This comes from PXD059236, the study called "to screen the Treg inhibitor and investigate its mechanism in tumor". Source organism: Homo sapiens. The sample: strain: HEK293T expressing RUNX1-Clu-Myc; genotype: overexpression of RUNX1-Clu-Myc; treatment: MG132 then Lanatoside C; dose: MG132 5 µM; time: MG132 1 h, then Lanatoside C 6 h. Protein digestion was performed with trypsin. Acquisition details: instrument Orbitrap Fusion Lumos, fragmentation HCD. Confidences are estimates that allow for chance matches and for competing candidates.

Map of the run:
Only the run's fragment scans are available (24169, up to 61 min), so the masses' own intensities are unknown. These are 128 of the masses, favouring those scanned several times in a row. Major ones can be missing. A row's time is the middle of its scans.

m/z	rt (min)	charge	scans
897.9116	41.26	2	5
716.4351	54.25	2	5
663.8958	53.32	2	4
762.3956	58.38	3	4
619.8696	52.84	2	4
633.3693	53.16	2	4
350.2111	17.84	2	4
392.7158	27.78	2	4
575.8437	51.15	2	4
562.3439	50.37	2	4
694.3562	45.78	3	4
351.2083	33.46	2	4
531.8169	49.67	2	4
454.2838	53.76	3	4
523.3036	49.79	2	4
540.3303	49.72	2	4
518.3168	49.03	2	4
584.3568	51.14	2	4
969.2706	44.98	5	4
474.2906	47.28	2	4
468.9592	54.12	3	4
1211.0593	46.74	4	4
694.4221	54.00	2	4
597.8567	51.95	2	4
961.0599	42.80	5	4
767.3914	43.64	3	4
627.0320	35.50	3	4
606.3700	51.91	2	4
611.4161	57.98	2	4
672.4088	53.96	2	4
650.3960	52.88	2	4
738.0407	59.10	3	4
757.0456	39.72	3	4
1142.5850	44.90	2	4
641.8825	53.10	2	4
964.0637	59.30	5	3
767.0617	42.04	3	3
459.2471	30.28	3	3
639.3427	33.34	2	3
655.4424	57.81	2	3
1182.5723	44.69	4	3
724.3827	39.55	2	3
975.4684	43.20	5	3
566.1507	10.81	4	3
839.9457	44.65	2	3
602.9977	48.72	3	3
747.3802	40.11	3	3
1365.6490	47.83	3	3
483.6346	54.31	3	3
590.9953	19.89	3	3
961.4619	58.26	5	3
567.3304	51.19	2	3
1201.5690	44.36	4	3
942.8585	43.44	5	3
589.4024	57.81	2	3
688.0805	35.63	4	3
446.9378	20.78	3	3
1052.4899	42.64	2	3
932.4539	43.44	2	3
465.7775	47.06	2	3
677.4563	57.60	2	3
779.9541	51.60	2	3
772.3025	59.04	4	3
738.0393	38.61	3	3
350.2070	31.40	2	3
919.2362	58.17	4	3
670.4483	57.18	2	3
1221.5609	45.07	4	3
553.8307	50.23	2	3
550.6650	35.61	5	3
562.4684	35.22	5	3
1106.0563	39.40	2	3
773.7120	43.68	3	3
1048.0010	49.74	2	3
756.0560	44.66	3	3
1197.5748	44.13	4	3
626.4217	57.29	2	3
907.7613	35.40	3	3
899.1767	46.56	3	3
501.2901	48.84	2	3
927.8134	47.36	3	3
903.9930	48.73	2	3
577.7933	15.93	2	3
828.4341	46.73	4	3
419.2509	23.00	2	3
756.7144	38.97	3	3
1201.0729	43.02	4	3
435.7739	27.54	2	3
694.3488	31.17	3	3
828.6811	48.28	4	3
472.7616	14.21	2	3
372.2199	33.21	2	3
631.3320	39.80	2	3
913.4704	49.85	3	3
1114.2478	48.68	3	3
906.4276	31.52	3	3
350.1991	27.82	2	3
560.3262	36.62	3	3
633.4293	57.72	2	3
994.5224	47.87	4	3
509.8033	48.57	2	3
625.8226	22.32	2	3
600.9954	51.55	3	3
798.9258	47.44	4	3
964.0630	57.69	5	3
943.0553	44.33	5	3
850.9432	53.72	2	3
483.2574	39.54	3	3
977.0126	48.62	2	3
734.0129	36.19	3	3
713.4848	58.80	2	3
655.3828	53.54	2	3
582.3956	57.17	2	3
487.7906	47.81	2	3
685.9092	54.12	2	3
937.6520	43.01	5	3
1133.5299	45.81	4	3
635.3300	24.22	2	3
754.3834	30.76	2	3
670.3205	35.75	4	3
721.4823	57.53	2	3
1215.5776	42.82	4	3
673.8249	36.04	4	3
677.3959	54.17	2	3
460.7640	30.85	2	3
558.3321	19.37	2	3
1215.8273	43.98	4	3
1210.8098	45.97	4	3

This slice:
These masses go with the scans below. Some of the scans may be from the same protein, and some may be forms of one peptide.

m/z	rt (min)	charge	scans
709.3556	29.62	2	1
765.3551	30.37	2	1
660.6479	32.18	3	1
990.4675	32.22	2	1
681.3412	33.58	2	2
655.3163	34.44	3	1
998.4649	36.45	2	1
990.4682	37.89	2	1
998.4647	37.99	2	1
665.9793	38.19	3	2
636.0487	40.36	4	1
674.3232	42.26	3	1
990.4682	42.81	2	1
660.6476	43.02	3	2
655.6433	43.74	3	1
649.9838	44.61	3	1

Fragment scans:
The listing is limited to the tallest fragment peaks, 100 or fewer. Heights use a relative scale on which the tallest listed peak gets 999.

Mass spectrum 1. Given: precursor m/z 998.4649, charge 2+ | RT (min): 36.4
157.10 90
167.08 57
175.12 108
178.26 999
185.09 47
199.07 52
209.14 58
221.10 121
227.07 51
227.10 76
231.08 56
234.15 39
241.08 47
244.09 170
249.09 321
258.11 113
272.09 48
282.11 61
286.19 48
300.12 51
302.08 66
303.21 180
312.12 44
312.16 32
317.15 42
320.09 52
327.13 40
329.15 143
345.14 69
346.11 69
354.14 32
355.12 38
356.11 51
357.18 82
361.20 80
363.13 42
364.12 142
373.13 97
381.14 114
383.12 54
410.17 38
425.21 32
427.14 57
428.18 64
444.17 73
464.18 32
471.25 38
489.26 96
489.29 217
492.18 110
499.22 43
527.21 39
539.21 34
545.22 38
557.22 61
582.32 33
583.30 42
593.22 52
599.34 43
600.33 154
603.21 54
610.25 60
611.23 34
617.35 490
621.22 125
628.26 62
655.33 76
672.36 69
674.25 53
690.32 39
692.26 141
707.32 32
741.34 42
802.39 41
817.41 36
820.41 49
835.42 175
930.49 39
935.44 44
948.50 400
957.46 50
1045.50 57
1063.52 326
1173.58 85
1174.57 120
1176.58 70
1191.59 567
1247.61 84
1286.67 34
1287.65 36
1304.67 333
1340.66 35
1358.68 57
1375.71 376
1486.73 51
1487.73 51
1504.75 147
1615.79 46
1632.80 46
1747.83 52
Shortlist:
* M[Oxidation]TDQEAIQDLW[Dioxidation]QWRK 90%
From: Nucleophosmin (NPM1, P06748)
Ions assigned: [(185.09, "b2-CH4SO"), (221.10, "a2"), (231.08, "b2-H2O"), (244.09, "internal DQ"), (249.09, "b2"), (258.11, "internal QE"), (286.19, "y2-NH3"), (300.12, "b3-CH4SO"), (303.21, "y2"), (327.13, "internal TDQ-H2O"), (329.15, "internal QEA"), (345.14, "internal TDQ"), (346.11, "b3-H2O"), (355.12, "internal DQE-H2O"), (357.18, "internal IQD"), (364.12, "b3"), (373.13, "internal DQE"), (428.18, "b4-CH4SO"), (444.17, "internal DQEA"), (464.18, "a4"), (471.25, "internal QWR"), (489.29, "y3"), (492.18, "b4"), (557.22, "b5-CH4SO"), (593.22, "a5"), (599.34, "y4-H2O"), (600.33, "y4-NH3"), (603.21, "b5-H2O"), (617.35, "y4"), (621.22, "b5"), (628.26, "b6-CH4SO"), (674.25, "b6-H2O"), (692.26, "b6"), (741.34, "b7-CH4SO"), (835.42, "y5"), (948.50, "y6"), (1063.52, "y7"), (1173.58, "y8-H2O"), (1174.57, "y8-NH3"), (1191.59, "y8"), (1286.67, "y9-H2O"), (1287.65, "y9-NH3"), (1304.67, "y9"), (1358.68, "y10-NH3"), (1375.71, "y10"), (1486.73, "y11-H2O"), (1487.73, "y11-NH3"), (1504.75, "y11"), (1615.79, "y12-NH3"), (1747.83, "y13")]

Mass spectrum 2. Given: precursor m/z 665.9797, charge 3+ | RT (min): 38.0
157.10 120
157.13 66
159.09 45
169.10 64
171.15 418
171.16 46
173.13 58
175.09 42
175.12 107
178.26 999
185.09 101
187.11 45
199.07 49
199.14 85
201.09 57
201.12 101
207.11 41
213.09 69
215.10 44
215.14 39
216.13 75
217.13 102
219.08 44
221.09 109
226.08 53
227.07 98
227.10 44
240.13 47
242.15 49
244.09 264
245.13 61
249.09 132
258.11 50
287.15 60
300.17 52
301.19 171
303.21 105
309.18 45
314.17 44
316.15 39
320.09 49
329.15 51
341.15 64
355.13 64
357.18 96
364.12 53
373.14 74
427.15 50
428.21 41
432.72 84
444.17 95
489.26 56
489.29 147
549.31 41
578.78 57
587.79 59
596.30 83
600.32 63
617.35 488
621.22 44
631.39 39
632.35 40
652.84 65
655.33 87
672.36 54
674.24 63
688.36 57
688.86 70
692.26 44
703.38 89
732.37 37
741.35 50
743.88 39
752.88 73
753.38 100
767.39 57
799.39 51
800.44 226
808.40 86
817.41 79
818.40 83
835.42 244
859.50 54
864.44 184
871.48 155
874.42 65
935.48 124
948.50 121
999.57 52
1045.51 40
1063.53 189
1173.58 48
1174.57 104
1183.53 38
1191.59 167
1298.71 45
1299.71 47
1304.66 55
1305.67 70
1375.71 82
The same neutral mass as scan 1, at another charge, but 2 min later. The peaks in common include that scan's y3, y4, y5, y6, y7, y8, y9 and y10.
Shortlist:
* M[Oxidation]TDQEAIQDLW[Dioxidation]QWRK 90%
From: Nucleophosmin (NPM1, P06748)
Ions assigned: [(159.09, "W immonium"), (185.09, "b2-CH4SO"), (221.09, "a2"), (249.09, "b2"), (303.21, "y2"), (309.18, "y4++"), (314.17, "internal EAI"), (329.15, "internal QEA"), (355.13, "internal DQE-H2O"), (357.18, "internal IQD"), (364.12, "b3"), (373.14, "internal DQE"), (428.21, "internal AIQD"), (444.17, "internal DQEA"), (489.29, "y3"), (587.79, "y8-NH3++"), (596.30, "y8++"), (600.32, "y4-NH3"), (617.35, "y4"), (621.22, "b5"), (652.84, "y9++"), (674.24, "b6-H2O"), (688.36, "y10++"), (688.86, "y10++ 13C"), (692.26, "b6"), (743.88, "y11-H2O++"), (752.88, "y11++"), (753.38, "y11++ 13C"), (808.40, "y12-NH3++"), (835.42, "y5"), (874.42, "y13++"), (948.50, "y6"), (1063.53, "y7"), (1173.58, "y8-H2O"), (1174.57, "y8-NH3"), (1191.59, "y8"), (1304.66, "y9"), (1305.67, "y9 13C"), (1375.71, "y10")]

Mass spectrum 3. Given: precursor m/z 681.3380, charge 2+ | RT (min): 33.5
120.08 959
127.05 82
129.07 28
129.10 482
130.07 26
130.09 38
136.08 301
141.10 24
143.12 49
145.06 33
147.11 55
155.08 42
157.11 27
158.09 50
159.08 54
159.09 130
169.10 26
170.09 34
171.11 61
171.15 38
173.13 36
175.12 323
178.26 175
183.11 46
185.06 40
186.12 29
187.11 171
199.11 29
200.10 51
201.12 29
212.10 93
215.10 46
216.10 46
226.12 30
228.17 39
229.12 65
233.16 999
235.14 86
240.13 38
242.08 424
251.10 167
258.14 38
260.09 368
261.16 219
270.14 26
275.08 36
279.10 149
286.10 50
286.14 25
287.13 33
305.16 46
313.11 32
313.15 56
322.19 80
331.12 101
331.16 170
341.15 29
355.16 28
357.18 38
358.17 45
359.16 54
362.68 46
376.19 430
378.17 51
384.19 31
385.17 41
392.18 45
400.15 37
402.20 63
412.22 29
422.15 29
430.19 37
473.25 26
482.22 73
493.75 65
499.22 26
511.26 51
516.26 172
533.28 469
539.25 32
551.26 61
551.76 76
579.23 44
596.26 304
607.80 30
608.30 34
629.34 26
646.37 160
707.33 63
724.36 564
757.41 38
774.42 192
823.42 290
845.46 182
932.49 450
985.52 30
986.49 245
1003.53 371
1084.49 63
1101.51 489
Shortlist:
* FIN[Deamidated]YVKNC[Carbamidomethyl]FR 99%
From: Nucleophosmin (NPM1, P06748)
Ions assigned: [(120.08, "F immonium"), (136.08, "Y immonium"), (157.11, "y1-H2O"), (158.09, "y1-NH3"), (175.12, "y1"), (201.12, "internal IN[Deamidated]-CO"), (228.17, "internal VK"), (229.12, "internal IN[Deamidated]"), (233.16, "a2"), (251.10, "internal N[Deamidated]Y-CO"), (261.16, "b2"), (275.08, "internal NC[Carbamidomethyl]"), (279.10, "internal N[Deamidated]Y"), (305.16, "y2-NH3"), (322.19, "y2"), (358.17, "b3-H2O"), (359.16, "b3-NH3"), (362.68, "y5++"), (376.19, "b3"), (378.17, "internal N[Deamidated]YV"), (392.18, "internal IN[Deamidated]Y"), (412.22, "y6++"), (422.15, "internal NC[Carbamidomethyl]F"), (482.22, "y3"), (493.75, "y7++"), (511.26, "a4"), (539.25, "b4"), (551.26, "y8++"), (551.76, "y8++ 13C"), (579.23, "y4-NH3"), (596.26, "y4"), (607.80, "y9++"), (608.30, "y9++ 13C"), (707.33, "y5-NH3"), (724.36, "y5"), (823.42, "y6"), (986.49, "y7"), (1084.49, "y8-NH3"), (1101.51, "y8")]

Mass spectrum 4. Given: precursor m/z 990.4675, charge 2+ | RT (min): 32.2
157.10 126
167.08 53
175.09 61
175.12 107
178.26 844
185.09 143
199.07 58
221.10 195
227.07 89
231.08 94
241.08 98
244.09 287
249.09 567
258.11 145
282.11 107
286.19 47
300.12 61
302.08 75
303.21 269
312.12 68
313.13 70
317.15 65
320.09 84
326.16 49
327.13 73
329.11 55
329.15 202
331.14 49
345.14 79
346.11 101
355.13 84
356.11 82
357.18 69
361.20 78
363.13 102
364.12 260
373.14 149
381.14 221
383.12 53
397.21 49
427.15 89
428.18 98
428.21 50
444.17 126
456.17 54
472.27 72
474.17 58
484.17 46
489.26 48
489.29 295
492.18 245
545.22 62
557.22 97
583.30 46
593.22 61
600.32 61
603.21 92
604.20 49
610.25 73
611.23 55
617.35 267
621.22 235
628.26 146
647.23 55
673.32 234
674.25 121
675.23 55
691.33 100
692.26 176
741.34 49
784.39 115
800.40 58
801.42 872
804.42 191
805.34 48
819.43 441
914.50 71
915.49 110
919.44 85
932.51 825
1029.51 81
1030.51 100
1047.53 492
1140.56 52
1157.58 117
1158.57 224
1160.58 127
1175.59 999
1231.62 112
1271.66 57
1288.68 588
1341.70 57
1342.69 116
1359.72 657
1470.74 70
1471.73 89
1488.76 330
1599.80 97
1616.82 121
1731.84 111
Compared with scan 1, this peptide measures about 15.99 Da lighter. The peaks in common include that scan's b2, b3, b4, b5, b6, y2, y3 and y4. Shifted by that mass: scan 1's y5 to 819.43, y6 to 932.51, y7 to 1047.53, y8 to 1175.59, y9 to 1288.68.
Shortlist:
* M[Oxidation]TDQEAIQDLW[Oxidation]QWRK 90%
From: Nucleophosmin (NPM1, P06748)
Ions assigned: [(185.09, "b2-CH4SO"), (221.10, "a2"), (231.08, "b2-H2O"), (244.09, "internal DQ"), (249.09, "b2"), (258.11, "internal QE"), (286.19, "y2-NH3"), (300.12, "b3-CH4SO"), (303.21, "y2"), (327.13, "internal TDQ-H2O"), (329.15, "internal QEA"), (331.14, "internal W[Oxidation]Q"), (345.14, "internal TDQ"), (346.11, "b3-H2O"), (355.13, "internal DQE-H2O"), (357.18, "internal IQD"), (364.12, "b3"), (373.14, "internal DQE"), (428.18, "b4-CH4SO"), (428.21, "internal AIQD"), (444.17, "internal DQEA"), (472.27, "y3-NH3"), (474.17, "b4-H2O"), (489.29, "y3"), (492.18, "b4"), (557.22, "b5-CH4SO"), (593.22, "a5"), (600.32, "y4-NH3"), (603.21, "b5-H2O"), (604.20, "b5-NH3"), (617.35, "y4"), (621.22, "b5"), (628.26, "b6-CH4SO"), (673.32, "internal W[Oxidation]QWR"), (674.25, "b6-H2O"), (675.23, "b6-NH3"), (692.26, "b6"), (741.34, "b7-CH4SO"), (800.40, "y12-NH3++"), (805.34, "b7"), (819.43, "y5"), (915.49, "y6-NH3"), (932.51, "y6"), (1030.51, "y7-NH3"), (1047.53, "y7"), (1157.58, "y8-H2O"), (1158.57, "y8-NH3"), (1175.59, "y8"), (1271.66, "y9-NH3"), (1288.68, "y9"), (1341.70, "y10-H2O"), (1342.69, "y10-NH3"), (1359.72, "y10"), (1470.74, "y11-H2O"), (1471.73, "y11-NH3"), (1488.76, "y11"), (1599.80, "y12-NH3"), (1616.82, "y12"), (1731.84, "y13")]

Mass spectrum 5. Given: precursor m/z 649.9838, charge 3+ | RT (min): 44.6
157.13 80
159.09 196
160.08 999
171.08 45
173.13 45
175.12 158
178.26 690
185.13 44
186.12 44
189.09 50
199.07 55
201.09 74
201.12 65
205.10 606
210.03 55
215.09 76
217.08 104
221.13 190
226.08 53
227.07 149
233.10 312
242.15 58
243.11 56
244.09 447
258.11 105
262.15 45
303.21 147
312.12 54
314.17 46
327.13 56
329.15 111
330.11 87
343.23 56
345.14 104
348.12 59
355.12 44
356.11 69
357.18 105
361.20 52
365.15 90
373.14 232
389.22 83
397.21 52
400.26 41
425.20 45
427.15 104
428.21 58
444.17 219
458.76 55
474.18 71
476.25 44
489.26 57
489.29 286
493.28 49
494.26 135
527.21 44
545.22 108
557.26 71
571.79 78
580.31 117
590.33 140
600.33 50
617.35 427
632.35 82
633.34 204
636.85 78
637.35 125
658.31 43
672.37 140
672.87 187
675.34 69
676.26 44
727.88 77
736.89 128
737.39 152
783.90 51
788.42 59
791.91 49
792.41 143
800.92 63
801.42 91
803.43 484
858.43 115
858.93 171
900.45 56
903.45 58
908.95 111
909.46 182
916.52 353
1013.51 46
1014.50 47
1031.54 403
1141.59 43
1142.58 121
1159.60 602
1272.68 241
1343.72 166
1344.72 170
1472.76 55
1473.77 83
Compared with scan 4, the neutral mass is about 31.99 Da lighter. Shared peaks include that scan's y2, y3 and y4.
Shortlist:
* MTDQEAIQDLWQWRK 99%
From: Nucleophosmin (NPM1, P06748)
Ions assigned: [(157.13, "internal AI-CO"), (159.09, "W immonium"), (185.13, "internal AI"), (189.09, "internal TD-CO"), (199.07, "internal TD-H2O"), (201.09, "internal EA"), (205.10, "a2"), (215.09, "b2-H2O"), (217.08, "internal TD"), (233.10, "b2"), (242.15, "internal IQ"), (244.09, "internal DQ"), (258.11, "internal QE"), (303.21, "y2"), (314.17, "internal EAI"), (327.13, "internal TDQ-H2O"), (329.15, "internal QEA"), (330.11, "b3-H2O"), (345.14, "internal TDQ"), (348.12, "b3"), (355.12, "internal DQE-H2O"), (357.18, "internal IQD"), (373.14, "internal DQE"), (428.21, "internal AIQD"), (444.17, "internal DQEA"), (458.76, "y6++"), (474.18, "internal TDQE"), (489.29, "y3"), (571.79, "y8-NH3++"), (580.31, "y8++"), (600.33, "y4-NH3"), (617.35, "y4"), (636.85, "y9++"), (672.37, "y10++"), (672.87, "y10++ 13C"), (676.26, "b6"), (727.88, "y11-H2O++"), (736.89, "y11++"), (737.39, "y11++ 13C"), (791.91, "y12-H2O++"), (792.41, "y12-NH3++"), (800.92, "y12++"), (801.42, "y12++ 13C"), (803.43, "y5"), (858.43, "y13++"), (858.93, "y13++ 13C"), (908.95, "y14++"), (909.46, "y14++ 13C"), (916.52, "y6"), (1031.54, "y7"), (1141.59, "y8-H2O"), (1142.58, "y8-NH3"), (1159.60, "y8"), (1272.68, "y9"), (1343.72, "y10"), (1344.72, "y10 13C"), (1472.76, "y11"), (1473.77, "y11 13C")]

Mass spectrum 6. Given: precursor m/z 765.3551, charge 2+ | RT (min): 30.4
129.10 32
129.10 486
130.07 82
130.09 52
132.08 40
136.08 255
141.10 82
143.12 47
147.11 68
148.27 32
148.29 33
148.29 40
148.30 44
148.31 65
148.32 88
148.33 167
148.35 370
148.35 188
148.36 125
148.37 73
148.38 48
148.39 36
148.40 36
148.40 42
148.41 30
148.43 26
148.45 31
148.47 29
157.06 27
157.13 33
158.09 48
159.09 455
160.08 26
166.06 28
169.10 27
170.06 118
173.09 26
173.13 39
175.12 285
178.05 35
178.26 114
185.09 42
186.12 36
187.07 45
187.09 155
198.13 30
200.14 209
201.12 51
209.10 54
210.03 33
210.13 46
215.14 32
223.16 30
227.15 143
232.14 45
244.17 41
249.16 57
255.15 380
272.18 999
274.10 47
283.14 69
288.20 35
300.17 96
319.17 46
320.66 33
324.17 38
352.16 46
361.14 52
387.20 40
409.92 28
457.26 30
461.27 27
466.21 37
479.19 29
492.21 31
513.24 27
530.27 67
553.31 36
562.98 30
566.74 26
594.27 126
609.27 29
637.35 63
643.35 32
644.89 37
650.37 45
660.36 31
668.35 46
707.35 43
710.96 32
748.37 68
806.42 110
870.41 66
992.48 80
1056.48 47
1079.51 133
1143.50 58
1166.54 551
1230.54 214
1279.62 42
Shortlist:
* WISSGEYIQM[Oxidation]SGR 99%
From: Exosome RNA helicase MTR4 (MTREX, P42285)
Ions assigned: [(136.08, "Y immonium"), (158.09, "y1-NH3"), (159.09, "W immonium"), (175.12, "y1"), (232.14, "y2"), (272.18, "a2"), (274.10, "internal SGE"), (300.17, "b2"), (319.17, "y3"), (361.14, "internal SSGE"), (387.20, "b3"), (466.21, "y4"), (513.24, "b5-H2O"), (530.27, "y5-CH4SO"), (594.27, "y5"), (643.35, "y6-CH4SO"), (707.35, "y6"), (806.42, "y7-CH4SO"), (870.41, "y7"), (992.48, "y9-CH4SO"), (1056.48, "y9"), (1079.51, "y10-CH4SO"), (1143.50, "y10"), (1166.54, "y11-CH4SO"), (1230.54, "y11"), (1279.62, "y12-CH4SO")]

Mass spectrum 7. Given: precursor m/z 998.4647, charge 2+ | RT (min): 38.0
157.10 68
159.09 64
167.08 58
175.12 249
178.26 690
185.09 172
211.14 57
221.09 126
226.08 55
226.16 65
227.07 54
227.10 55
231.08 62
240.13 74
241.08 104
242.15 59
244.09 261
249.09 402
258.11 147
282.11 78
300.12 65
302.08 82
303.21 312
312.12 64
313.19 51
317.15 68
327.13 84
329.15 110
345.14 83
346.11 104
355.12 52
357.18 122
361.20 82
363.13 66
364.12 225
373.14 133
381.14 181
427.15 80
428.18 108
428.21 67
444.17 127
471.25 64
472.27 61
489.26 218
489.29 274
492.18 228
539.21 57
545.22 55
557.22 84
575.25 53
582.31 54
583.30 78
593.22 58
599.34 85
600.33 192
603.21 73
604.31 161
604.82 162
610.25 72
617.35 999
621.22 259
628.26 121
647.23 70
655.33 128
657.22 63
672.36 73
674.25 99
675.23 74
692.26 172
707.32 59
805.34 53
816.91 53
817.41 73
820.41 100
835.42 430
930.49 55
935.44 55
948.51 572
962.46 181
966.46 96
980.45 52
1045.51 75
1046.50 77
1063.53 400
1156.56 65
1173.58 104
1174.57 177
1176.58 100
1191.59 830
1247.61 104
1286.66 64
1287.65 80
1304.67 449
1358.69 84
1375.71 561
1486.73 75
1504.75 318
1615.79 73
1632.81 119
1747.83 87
Same precursor as scan 1, but 2 min later. Recurring here: that scan's y5, y6, y7, y8, y9, y10, y11 and y13.
Shortlist:
* M[Oxidation]TDQEAIQDLW[Dioxidation]QWRK 90%
From: Nucleophosmin (NPM1, P06748)
Ions assigned: [(159.09, "W immonium"), (185.09, "b2-CH4SO"), (221.09, "a2"), (231.08, "b2-H2O"), (242.15, "internal IQ"), (244.09, "internal DQ"), (249.09, "b2"), (258.11, "internal QE"), (300.12, "b3-CH4SO"), (303.21, "y2"), (313.19, "internal AIQ"), (327.13, "internal TDQ-H2O"), (329.15, "internal QEA"), (345.14, "internal TDQ"), (346.11, "b3-H2O"), (355.12, "internal DQE-H2O"), (357.18, "internal IQD"), (364.12, "b3"), (373.14, "internal DQE"), (428.18, "b4-CH4SO"), (428.21, "internal AIQD"), (444.17, "internal DQEA"), (471.25, "internal QWR"), (472.27, "y3-NH3"), (489.29, "y3"), (492.18, "b4"), (557.22, "b5-CH4SO"), (575.25, "internal QDLW[Dioxidation]"), (593.22, "a5"), (599.34, "y4-H2O"), (600.33, "y4-NH3"), (603.21, "b5-H2O"), (617.35, "y4"), (621.22, "b5"), (628.26, "b6-CH4SO"), (674.25, "b6-H2O"), (675.23, "b6-NH3"), (692.26, "b6"), (805.34, "b7"), (816.91, "y12++"), (817.41, "y12++ 13C"), (835.42, "y5"), (948.51, "y6"), (966.46, "precursor-CH4SO++"), (1045.51, "y7-H2O"), (1046.50, "y7-NH3"), (1063.53, "y7"), (1173.58, "y8-H2O"), (1174.57, "y8-NH3"), (1191.59, "y8"), (1286.66, "y9-H2O"), (1287.65, "y9-NH3"), (1304.67, "y9"), (1358.69, "y10-NH3"), (1375.71, "y10"), (1504.75, "y11"), (1615.79, "y12-NH3"), (1632.81, "y12"), (1747.83, "y13")]

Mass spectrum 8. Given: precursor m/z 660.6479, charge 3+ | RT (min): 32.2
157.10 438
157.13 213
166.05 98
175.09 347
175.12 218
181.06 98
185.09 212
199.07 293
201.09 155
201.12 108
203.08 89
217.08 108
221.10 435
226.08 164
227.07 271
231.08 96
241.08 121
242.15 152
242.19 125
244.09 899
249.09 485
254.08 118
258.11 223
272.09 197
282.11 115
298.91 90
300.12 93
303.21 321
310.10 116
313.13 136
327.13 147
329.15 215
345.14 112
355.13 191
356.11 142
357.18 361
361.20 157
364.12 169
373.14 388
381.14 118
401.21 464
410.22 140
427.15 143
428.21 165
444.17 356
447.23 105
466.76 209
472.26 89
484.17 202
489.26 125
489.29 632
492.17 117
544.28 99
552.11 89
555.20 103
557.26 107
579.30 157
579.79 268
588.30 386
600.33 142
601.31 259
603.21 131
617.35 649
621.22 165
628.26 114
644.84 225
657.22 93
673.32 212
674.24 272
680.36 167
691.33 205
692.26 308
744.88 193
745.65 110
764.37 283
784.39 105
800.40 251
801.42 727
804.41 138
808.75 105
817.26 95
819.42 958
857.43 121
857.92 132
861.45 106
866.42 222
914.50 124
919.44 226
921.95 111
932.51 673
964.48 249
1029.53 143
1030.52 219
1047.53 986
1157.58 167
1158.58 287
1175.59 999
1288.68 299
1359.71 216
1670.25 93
The same neutral mass as scan 4, at another charge and at about the same time. Recurring here: that scan's y3, y4, y5, y6, y7, y8, y9 and y10.
Shortlist:
* M[Oxidation]TDQEAIQDLW[Oxidation]QWRK 90%
From: Nucleophosmin (NPM1, P06748)
Ions assigned: [(185.09, "b2-CH4SO"), (199.07, "internal TD-H2O"), (201.09, "internal EA"), (217.08, "internal TD"), (221.10, "a2"), (231.08, "b2-H2O"), (242.15, "internal IQ"), (244.09, "internal DQ"), (249.09, "b2"), (258.11, "internal QE"), (300.12, "b3-CH4SO"), (303.21, "y2"), (327.13, "internal TDQ-H2O"), (329.15, "internal QEA"), (345.14, "internal TDQ"), (355.13, "internal DQE-H2O"), (357.18, "internal IQD"), (364.12, "b3"), (373.14, "internal DQE"), (410.22, "y5++"), (428.21, "internal AIQD"), (444.17, "internal DQEA"), (466.76, "y6++"), (472.26, "y3-NH3"), (489.29, "y3"), (492.17, "b4"), (579.30, "y8-H2O++"), (579.79, "y8-NH3++"), (588.30, "y8++"), (600.33, "y4-NH3"), (603.21, "b5-H2O"), (617.35, "y4"), (621.22, "b5"), (628.26, "b6-CH4SO"), (644.84, "y9++"), (673.32, "internal W[Oxidation]QWR"), (674.24, "b6-H2O"), (680.36, "y10++"), (692.26, "b6"), (744.88, "y11++"), (800.40, "y12-NH3++"), (819.42, "y5"), (857.43, "y13-H2O++"), (857.92, "y13-NH3++"), (866.42, "y13++"), (932.51, "y6"), (1029.53, "y7-H2O"), (1030.52, "y7-NH3"), (1047.53, "y7"), (1157.58, "y8-H2O"), (1158.58, "y8-NH3"), (1175.59, "y8"), (1288.68, "y9"), (1359.71, "y10")]

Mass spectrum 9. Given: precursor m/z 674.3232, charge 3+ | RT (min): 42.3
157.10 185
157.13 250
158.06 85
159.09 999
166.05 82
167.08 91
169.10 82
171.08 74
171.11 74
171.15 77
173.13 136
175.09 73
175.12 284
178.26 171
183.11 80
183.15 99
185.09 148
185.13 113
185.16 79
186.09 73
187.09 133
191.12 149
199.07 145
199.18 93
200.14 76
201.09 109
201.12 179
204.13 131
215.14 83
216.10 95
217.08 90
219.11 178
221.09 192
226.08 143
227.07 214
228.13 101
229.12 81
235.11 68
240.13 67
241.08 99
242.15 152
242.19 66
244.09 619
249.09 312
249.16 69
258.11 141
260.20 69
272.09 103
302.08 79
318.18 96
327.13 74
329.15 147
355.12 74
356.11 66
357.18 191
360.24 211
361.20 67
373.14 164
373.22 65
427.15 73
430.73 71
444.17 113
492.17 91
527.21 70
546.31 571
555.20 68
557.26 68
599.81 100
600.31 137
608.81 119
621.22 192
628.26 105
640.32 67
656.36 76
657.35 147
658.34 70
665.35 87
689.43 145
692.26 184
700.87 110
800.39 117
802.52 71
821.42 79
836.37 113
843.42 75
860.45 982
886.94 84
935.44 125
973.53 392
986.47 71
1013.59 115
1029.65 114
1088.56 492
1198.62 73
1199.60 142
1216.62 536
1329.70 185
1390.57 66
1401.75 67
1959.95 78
Shortlist: no peptide assigned

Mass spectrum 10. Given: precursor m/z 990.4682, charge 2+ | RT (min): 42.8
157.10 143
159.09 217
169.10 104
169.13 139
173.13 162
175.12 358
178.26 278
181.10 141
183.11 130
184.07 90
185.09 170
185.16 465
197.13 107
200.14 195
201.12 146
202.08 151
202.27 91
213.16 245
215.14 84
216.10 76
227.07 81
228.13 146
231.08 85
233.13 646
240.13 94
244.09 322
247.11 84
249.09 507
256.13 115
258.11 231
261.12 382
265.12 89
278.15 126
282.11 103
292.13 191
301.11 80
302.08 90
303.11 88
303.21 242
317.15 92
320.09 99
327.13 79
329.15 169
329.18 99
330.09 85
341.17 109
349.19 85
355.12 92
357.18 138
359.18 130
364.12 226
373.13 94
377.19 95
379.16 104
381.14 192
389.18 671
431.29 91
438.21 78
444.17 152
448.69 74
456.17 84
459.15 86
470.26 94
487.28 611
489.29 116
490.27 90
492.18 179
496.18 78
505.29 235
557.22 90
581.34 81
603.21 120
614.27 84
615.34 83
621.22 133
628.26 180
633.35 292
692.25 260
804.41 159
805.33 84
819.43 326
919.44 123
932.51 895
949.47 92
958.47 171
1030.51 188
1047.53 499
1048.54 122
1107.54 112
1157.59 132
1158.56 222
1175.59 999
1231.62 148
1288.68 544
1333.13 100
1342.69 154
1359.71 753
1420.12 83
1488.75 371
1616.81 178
Same neutral mass as scan 8, at another charge, but 11 min later. A modification may sit on another residue here, which would move the fragments between the two sites. Recurring here: that scan's b6, y2, y5, y6, y7, y8, y9 and y10.
Shortlist:
* M[Oxidation]TDQEAIQDLWQW[Oxidation]RK 75%
From: Nucleophosmin (NPM1, P06748), if the peptide is right
Ions assigned: [(159.09, "W immonium"), (185.09, "b2-CH4SO"), (216.10, "internal DQ-CO"), (231.08, "b2-H2O"), (244.09, "internal DQ"), (249.09, "b2"), (258.11, "internal QE"), (303.21, "y2"), (329.15, "internal QEA"), (355.12, "internal DQE-H2O"), (357.18, "internal IQD"), (359.18, "internal W[Oxidation]R"), (364.12, "b3"), (373.13, "internal DQE"), (444.17, "internal DQEA"), (487.28, "y3-H2O"), (492.18, "b4"), (505.29, "y3"), (557.22, "b5-CH4SO"), (603.21, "b5-H2O"), (615.34, "y4-H2O"), (621.22, "b5"), (628.26, "b6-CH4SO"), (633.35, "y4"), (692.25, "b6"), (819.43, "y5"), (932.51, "y6"), (958.47, "precursor-CH4SO++"), (1030.51, "y7-NH3"), (1047.53, "y7"), (1158.56, "y8-NH3"), (1175.59, "y8"), (1288.68, "y9"), (1342.69, "y10-NH3"), (1359.71, "y10"), (1488.75, "y11"), (1616.81, "y12")]

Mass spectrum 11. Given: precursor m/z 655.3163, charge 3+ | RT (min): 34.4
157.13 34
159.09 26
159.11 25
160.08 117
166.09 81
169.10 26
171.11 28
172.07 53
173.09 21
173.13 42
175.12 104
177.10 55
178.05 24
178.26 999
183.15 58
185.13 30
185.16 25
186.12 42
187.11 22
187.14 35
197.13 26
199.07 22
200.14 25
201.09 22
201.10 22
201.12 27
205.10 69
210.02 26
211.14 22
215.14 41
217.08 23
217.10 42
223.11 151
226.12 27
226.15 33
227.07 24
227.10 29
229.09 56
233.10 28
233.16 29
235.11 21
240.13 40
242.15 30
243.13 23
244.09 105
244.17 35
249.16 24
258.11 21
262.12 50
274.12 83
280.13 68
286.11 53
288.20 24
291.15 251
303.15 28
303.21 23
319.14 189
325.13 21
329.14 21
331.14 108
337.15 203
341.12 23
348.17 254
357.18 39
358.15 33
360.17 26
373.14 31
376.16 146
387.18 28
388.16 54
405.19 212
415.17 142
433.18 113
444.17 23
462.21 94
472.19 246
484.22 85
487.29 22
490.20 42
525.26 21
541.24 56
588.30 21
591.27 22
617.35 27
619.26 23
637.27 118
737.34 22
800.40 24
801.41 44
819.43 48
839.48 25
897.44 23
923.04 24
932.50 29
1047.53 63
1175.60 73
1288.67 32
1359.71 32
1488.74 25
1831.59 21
Shortlist:
* MTDQEAIQDLW[Oxidation]QWRK 40%
From: Nucleophosmin (NPM1, P06748), if the peptide is right
Ions assigned: [(159.09, "W immonium"), (205.10, "a2"), (233.10, "b2"), (303.21, "y2"), (588.30, "y8++"), (617.35, "y4"), (800.40, "y12-NH3++"), (819.43, "y5"), (932.50, "y6"), (1047.53, "y7"), (1175.60, "y8"), (1288.67, "y9"), (1359.71, "y10"), (1488.74, "y11")]

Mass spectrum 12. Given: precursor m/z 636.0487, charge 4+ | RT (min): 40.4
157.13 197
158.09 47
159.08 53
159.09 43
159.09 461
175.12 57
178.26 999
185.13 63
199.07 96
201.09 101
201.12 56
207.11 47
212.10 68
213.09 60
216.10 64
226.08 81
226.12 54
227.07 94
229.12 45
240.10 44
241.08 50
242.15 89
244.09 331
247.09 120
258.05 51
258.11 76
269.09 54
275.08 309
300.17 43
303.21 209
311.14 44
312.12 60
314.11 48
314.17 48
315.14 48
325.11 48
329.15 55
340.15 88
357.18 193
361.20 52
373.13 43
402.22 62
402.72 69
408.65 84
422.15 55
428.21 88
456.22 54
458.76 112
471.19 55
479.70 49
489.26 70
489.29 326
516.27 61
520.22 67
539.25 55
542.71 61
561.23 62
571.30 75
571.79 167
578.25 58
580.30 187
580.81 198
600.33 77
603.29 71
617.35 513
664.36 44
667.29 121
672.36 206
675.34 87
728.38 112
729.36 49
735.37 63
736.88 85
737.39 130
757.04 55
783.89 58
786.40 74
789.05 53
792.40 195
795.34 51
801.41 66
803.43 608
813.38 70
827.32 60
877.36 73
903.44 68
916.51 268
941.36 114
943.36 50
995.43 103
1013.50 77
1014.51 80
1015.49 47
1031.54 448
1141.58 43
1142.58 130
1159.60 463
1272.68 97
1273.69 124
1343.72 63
Relative to scan 8, the neutral mass is about 561.24 Da heavier. Recurring here: that scan's y2, y3 and y4.
Shortlist:
* NC[Carbamidomethyl]FRM[Oxidation]TDQEAIQDLWQWRK 99%
From: Nucleophosmin (NPM1, P06748)
Ions assigned: [(157.13, "internal AI-CO"), (159.09, "W immonium"), (185.13, "internal AI"), (201.09, "internal EA"), (201.12, "internal DL-CO"), (216.10, "internal DQ-CO"), (229.12, "internal DL"), (240.10, "internal QE-H2O"), (242.15, "internal IQ"), (244.09, "internal DQ"), (247.09, "a2"), (258.05, "b2-NH3"), (258.11, "internal QE"), (275.08, "b2"), (300.17, "internal LW"), (303.21, "y2"), (311.14, "internal QEA-H2O"), (314.17, "internal EAI"), (315.14, "internal WQ"), (329.15, "internal QEA"), (357.18, "internal IQD"), (373.13, "internal DQE"), (402.22, "y5++"), (422.15, "b3"), (428.21, "internal AIQD"), (458.76, "y6++"), (471.19, "b7++"), (489.29, "y3"), (516.27, "y7++"), (520.22, "internal RM[Oxidation]TD"), (561.23, "b4-NH3"), (571.30, "y8-H2O++"), (571.79, "y8-NH3++"), (578.25, "b4"), (580.30, "y8++"), (580.81, "y8++ 13C"), (600.33, "y4-NH3"), (617.35, "y4"), (672.36, "y10++"), (736.88, "y11++"), (737.39, "y11++ 13C"), (786.40, "y5-NH3"), (792.40, "y12-NH3++"), (803.43, "y5"), (877.36, "b7-CH4SO"), (916.51, "y6"), (941.36, "b7"), (1014.51, "y7-NH3"), (1031.54, "y7"), (1141.58, "y8-H2O"), (1142.58, "y8-NH3"), (1159.60, "y8"), (1272.68, "y9"), (1273.69, "y9 13C"), (1343.72, "y10")]

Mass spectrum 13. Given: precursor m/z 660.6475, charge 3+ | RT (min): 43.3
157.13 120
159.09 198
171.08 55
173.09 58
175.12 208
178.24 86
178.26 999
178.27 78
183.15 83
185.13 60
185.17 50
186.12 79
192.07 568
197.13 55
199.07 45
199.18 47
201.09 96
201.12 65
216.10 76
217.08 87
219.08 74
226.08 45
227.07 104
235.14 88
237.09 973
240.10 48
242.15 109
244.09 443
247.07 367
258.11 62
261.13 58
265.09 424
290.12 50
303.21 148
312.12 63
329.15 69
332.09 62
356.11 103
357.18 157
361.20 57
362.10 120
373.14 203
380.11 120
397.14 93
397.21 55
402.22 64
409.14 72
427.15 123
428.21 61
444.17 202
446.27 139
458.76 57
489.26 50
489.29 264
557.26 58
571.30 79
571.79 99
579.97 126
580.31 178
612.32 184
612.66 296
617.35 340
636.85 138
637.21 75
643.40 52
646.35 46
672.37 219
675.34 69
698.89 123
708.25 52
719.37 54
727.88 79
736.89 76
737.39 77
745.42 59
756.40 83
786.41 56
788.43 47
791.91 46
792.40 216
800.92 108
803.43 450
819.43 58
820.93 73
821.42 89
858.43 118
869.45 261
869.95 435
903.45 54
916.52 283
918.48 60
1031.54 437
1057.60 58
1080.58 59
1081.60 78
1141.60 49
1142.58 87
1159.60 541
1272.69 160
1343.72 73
Against scan 7, this peptide measures about 15.99 Da lighter. Recurring here: scan 7's y2, y3 and y4.
Shortlist:
* M[Dioxidation]TDQEAIQDLWQWRK 85%
From: Nucleophosmin (NPM1, P06748)
Ions assigned: [(157.13, "internal AI-CO"), (159.09, "W immonium"), (173.09, "internal EA-CO"), (185.13, "internal AI"), (199.07, "internal TD-H2O"), (201.09, "internal EA"), (216.10, "internal DQ-CO"), (217.08, "internal TD"), (237.09, "a2"), (240.10, "internal QE-H2O"), (242.15, "internal IQ"), (244.09, "internal DQ"), (247.07, "b2-H2O"), (258.11, "internal QE"), (265.09, "b2"), (303.21, "y2"), (329.15, "internal QEA"), (357.18, "internal IQD"), (362.10, "b3-H2O"), (373.14, "internal DQE"), (380.11, "b3"), (402.22, "y5++"), (444.17, "internal DQEA"), (458.76, "y6++"), (489.29, "y3"), (571.30, "y8-H2O++"), (571.79, "y8-NH3++"), (580.31, "y8++"), (617.35, "y4"), (636.85, "y9++"), (637.21, "b5"), (672.37, "y10++"), (708.25, "b6"), (727.88, "y11-H2O++"), (736.89, "y11++"), (737.39, "y11++ 13C"), (786.41, "y5-NH3"), (791.91, "y12-H2O++"), (792.40, "y12-NH3++"), (800.92, "y12++"), (803.43, "y5"), (858.43, "y13++"), (916.52, "y6"), (1031.54, "y7"), (1141.60, "y8-H2O"), (1142.58, "y8-NH3"), (1159.60, "y8"), (1272.69, "y9"), (1343.72, "y10")]

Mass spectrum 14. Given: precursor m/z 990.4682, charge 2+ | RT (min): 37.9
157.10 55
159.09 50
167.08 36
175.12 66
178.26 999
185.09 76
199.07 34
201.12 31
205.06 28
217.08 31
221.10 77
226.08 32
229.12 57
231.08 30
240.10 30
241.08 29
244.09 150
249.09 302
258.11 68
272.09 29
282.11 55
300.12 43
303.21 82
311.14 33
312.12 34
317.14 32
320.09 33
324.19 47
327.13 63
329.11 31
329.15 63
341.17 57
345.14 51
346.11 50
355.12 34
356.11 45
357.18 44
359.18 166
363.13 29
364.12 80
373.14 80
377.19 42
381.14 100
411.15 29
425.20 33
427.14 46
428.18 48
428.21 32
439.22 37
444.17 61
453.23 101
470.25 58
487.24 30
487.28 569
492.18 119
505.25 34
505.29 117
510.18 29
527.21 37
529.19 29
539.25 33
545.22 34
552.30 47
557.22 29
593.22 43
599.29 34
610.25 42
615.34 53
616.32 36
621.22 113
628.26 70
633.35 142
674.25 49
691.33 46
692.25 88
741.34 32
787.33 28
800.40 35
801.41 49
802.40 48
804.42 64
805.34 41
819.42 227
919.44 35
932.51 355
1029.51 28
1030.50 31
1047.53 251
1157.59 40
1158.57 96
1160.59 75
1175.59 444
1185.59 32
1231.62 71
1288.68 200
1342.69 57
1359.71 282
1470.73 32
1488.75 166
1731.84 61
The same neutral mass as scan 8, at another charge, but 6 min later. A modification may sit on another residue here, which would move the fragments between the two sites. Shared peaks include scan 8's b6, y2, y5, y6, y7, y8, y9 and y10.
Shortlist:
* M[Oxidation]TDQEAIQDLWQW[Oxidation]RK 90%
From: Nucleophosmin (NPM1, P06748)
Ions assigned: [(159.09, "W immonium"), (185.09, "b2-CH4SO"), (199.07, "internal TD-H2O"), (201.12, "internal DL-CO"), (217.08, "internal TD"), (221.10, "a2"), (229.12, "internal DL"), (231.08, "b2-H2O"), (240.10, "internal QE-H2O"), (244.09, "internal DQ"), (249.09, "b2"), (258.11, "internal QE"), (300.12, "b3-CH4SO"), (303.21, "y2"), (311.14, "internal QEA-H2O"), (327.13, "internal TDQ-H2O"), (329.15, "internal QEA"), (345.14, "internal TDQ"), (346.11, "b3-H2O"), (355.12, "internal DQE-H2O"), (357.18, "internal IQD"), (359.18, "internal W[Oxidation]R"), (364.12, "b3"), (373.14, "internal DQE"), (428.18, "b4-CH4SO"), (428.21, "internal AIQD"), (444.17, "internal DQEA"), (487.24, "internal QW[Oxidation]R"), (487.28, "y3-H2O"), (492.18, "b4"), (505.29, "y3"), (557.22, "b5-CH4SO"), (593.22, "a5"), (615.34, "y4-H2O"), (616.32, "y4-NH3"), (621.22, "b5"), (628.26, "b6-CH4SO"), (633.35, "y4"), (674.25, "b6-H2O"), (692.25, "b6"), (741.34, "b7-CH4SO"), (787.33, "b7-H2O"), (800.40, "y12-NH3++"), (802.40, "y5-NH3"), (805.34, "b7"), (819.42, "y5"), (932.51, "y6"), (1030.50, "y7-NH3"), (1047.53, "y7"), (1157.59, "y8-H2O"), (1158.57, "y8-NH3"), (1175.59, "y8"), (1288.68, "y9"), (1342.69, "y10-NH3"), (1359.71, "y10"), (1488.75, "y11"), (1731.84, "y13")]

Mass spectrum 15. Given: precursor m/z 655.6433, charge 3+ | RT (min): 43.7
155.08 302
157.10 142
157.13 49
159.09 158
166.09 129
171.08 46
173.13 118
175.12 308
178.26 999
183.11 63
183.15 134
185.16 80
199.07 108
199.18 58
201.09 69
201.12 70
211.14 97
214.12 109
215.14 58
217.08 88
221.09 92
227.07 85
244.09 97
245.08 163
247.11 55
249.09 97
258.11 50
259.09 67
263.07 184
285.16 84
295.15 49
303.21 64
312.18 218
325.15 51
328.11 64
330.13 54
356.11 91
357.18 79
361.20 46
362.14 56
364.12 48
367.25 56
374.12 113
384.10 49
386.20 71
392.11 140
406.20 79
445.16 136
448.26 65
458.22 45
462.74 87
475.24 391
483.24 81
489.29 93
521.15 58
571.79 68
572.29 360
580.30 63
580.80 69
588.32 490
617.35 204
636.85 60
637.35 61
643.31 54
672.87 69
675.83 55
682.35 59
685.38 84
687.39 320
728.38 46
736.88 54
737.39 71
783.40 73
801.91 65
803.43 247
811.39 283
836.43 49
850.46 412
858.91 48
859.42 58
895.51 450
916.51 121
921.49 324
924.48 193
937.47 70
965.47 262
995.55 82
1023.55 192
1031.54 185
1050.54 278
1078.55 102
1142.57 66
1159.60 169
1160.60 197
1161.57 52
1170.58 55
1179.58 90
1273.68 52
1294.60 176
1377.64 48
Relative to scan 4, the neutral mass is about 15.01 Da lighter. The peaks in common include that scan's b2, b3, y2, y3 and y4.
Shortlist:
* M[Oxidation]TDQ[Deamidated]EAIQDLWQWRK 75%
* M[Oxidation]TDQEAIQ[Deamidated]DLWQWRK 10%
From: Nucleophosmin (NPM1, P06748)
Ions assigned (top candidate): [(159.09, "W immonium"), (221.09, "a2"), (249.09, "b2"), (303.21, "y2"), (364.12, "b3"), (489.29, "y3"), (571.79, "y8-NH3++"), (580.30, "y8++"), (580.80, "y8++ 13C"), (617.35, "y4"), (636.85, "y9++"), (637.35, "y9++ 13C"), (728.38, "y11-NH3++"), (736.88, "y11++"), (737.39, "y11++ 13C"), (803.43, "y5"), (858.91, "y13++"), (859.42, "y13++ 13C"), (916.51, "y6"), (1031.54, "y7"), (1142.57, "y8-NH3"), (1159.60, "y8"), (1160.60, "y8 13C")]

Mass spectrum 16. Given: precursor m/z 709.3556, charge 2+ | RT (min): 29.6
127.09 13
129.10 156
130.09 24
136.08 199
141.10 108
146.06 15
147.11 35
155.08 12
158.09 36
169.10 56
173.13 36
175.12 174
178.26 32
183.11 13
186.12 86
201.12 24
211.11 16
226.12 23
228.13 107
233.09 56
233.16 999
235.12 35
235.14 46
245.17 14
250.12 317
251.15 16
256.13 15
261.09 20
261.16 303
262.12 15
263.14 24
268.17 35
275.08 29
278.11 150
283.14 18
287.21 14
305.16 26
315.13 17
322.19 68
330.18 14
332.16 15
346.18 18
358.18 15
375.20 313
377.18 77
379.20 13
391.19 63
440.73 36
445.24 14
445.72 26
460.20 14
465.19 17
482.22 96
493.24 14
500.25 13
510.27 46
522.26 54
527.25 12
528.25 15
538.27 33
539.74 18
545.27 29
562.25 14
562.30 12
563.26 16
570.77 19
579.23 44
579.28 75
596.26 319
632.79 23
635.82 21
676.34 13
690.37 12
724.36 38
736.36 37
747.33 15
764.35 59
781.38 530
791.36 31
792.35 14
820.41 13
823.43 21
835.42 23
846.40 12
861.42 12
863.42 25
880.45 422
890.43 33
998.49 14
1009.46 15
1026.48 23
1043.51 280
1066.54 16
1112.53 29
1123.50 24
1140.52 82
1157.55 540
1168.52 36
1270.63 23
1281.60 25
Relative to scan 3, the neutral mass is about 56.04 Da heavier. The peaks in common include that scan's b2, y1, y2, y3 and y4. Shifted by that mass, divided by the ion's charge: scan 3's y8 to 1157.55, y8++ to 579.28, y9++ to 635.82.
Shortlist:
* FINYVK[Carbamidomethyl]NC[Carbamidomethyl]FR 90%
From: Nucleophosmin (NPM1, P06748)
Ions assigned: [(136.08, "Y immonium"), (158.09, "y1-NH3"), (175.12, "y1"), (228.13, "internal IN"), (233.16, "a2"), (235.14, "internal YV-CO"), (250.12, "internal NY-CO"), (261.16, "b2"), (263.14, "internal YV"), (275.08, "internal NC[Carbamidomethyl]"), (278.11, "internal NY"), (305.16, "y2-NH3"), (322.19, "y2"), (358.18, "b3-NH3"), (375.20, "b3"), (377.18, "internal NYV"), (391.19, "y5++"), (440.73, "y6++"), (460.20, "internal K[Carbamidomethyl]NC[Carbamidomethyl]"), (465.19, "y3-NH3"), (482.22, "y3"), (510.27, "a4"), (522.26, "y7++"), (538.27, "b4"), (562.30, "internal NYVK[Carbamidomethyl]"), (570.77, "y8-NH3++"), (579.23, "y4-NH3"), (579.28, "y8++"), (596.26, "y4"), (635.82, "y9++"), (764.35, "y5-NH3"), (781.38, "y5"), (863.42, "y6-NH3"), (880.45, "y6"), (1026.48, "y7-NH3"), (1043.51, "y7"), (1140.52, "y8-NH3"), (1157.55, "y8"), (1270.63, "y9")]

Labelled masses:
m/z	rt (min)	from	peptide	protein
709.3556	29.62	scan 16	FINYVK[Carbamidomethyl]NC[Carbamidomethyl]FR	NPM1
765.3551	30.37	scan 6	WISSGEYIQM[Oxidation]SGR	MTREX
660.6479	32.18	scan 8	M[Oxidation]TDQEAIQDLW[Oxidation]QWRK	NPM1
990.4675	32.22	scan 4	M[Oxidation]TDQEAIQDLW[Oxidation]QWRK	NPM1
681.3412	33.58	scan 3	FIN[Deamidated]YVKNC[Carbamidomethyl]FR	NPM1
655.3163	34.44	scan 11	MTDQEAIQDLW[Oxidation]QWRK (only a guess)	NPM1, if the peptide is right
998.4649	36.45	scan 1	M[Oxidation]TDQEAIQDLW[Dioxidation]QWRK	NPM1
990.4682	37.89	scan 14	M[Oxidation]TDQEAIQDLWQW[Oxidation]RK	NPM1
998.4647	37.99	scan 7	M[Oxidation]TDQEAIQDLW[Dioxidation]QWRK	NPM1
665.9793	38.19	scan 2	M[Oxidation]TDQEAIQDLW[Dioxidation]QWRK	NPM1
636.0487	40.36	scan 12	NC[Carbamidomethyl]FRM[Oxidation]TDQEAIQDLWQWRK	NPM1
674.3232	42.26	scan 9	unassigned	-
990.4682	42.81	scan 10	M[Oxidation]TDQEAIQDLWQW[Oxidation]RK (uncertain)	NPM1, if the peptide is right
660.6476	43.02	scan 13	M[Dioxidation]TDQEAIQDLWQWRK	NPM1
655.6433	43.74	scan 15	M[Oxidation]TDQ[Deamidated]EAIQDLWQWRK (site uncertain)	NPM1
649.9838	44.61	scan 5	MTDQEAIQDLWQWRK	NPM1

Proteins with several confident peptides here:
- Scans 1, 2, 3, 4, 5, 7, 8, 12, 13, 14, 15 and 16: 3 peptides of Nucleophosmin (NPM1, P06748). These scans cover residues 268-292 of its 294 residues. Scans 10 and 11 may belong here too.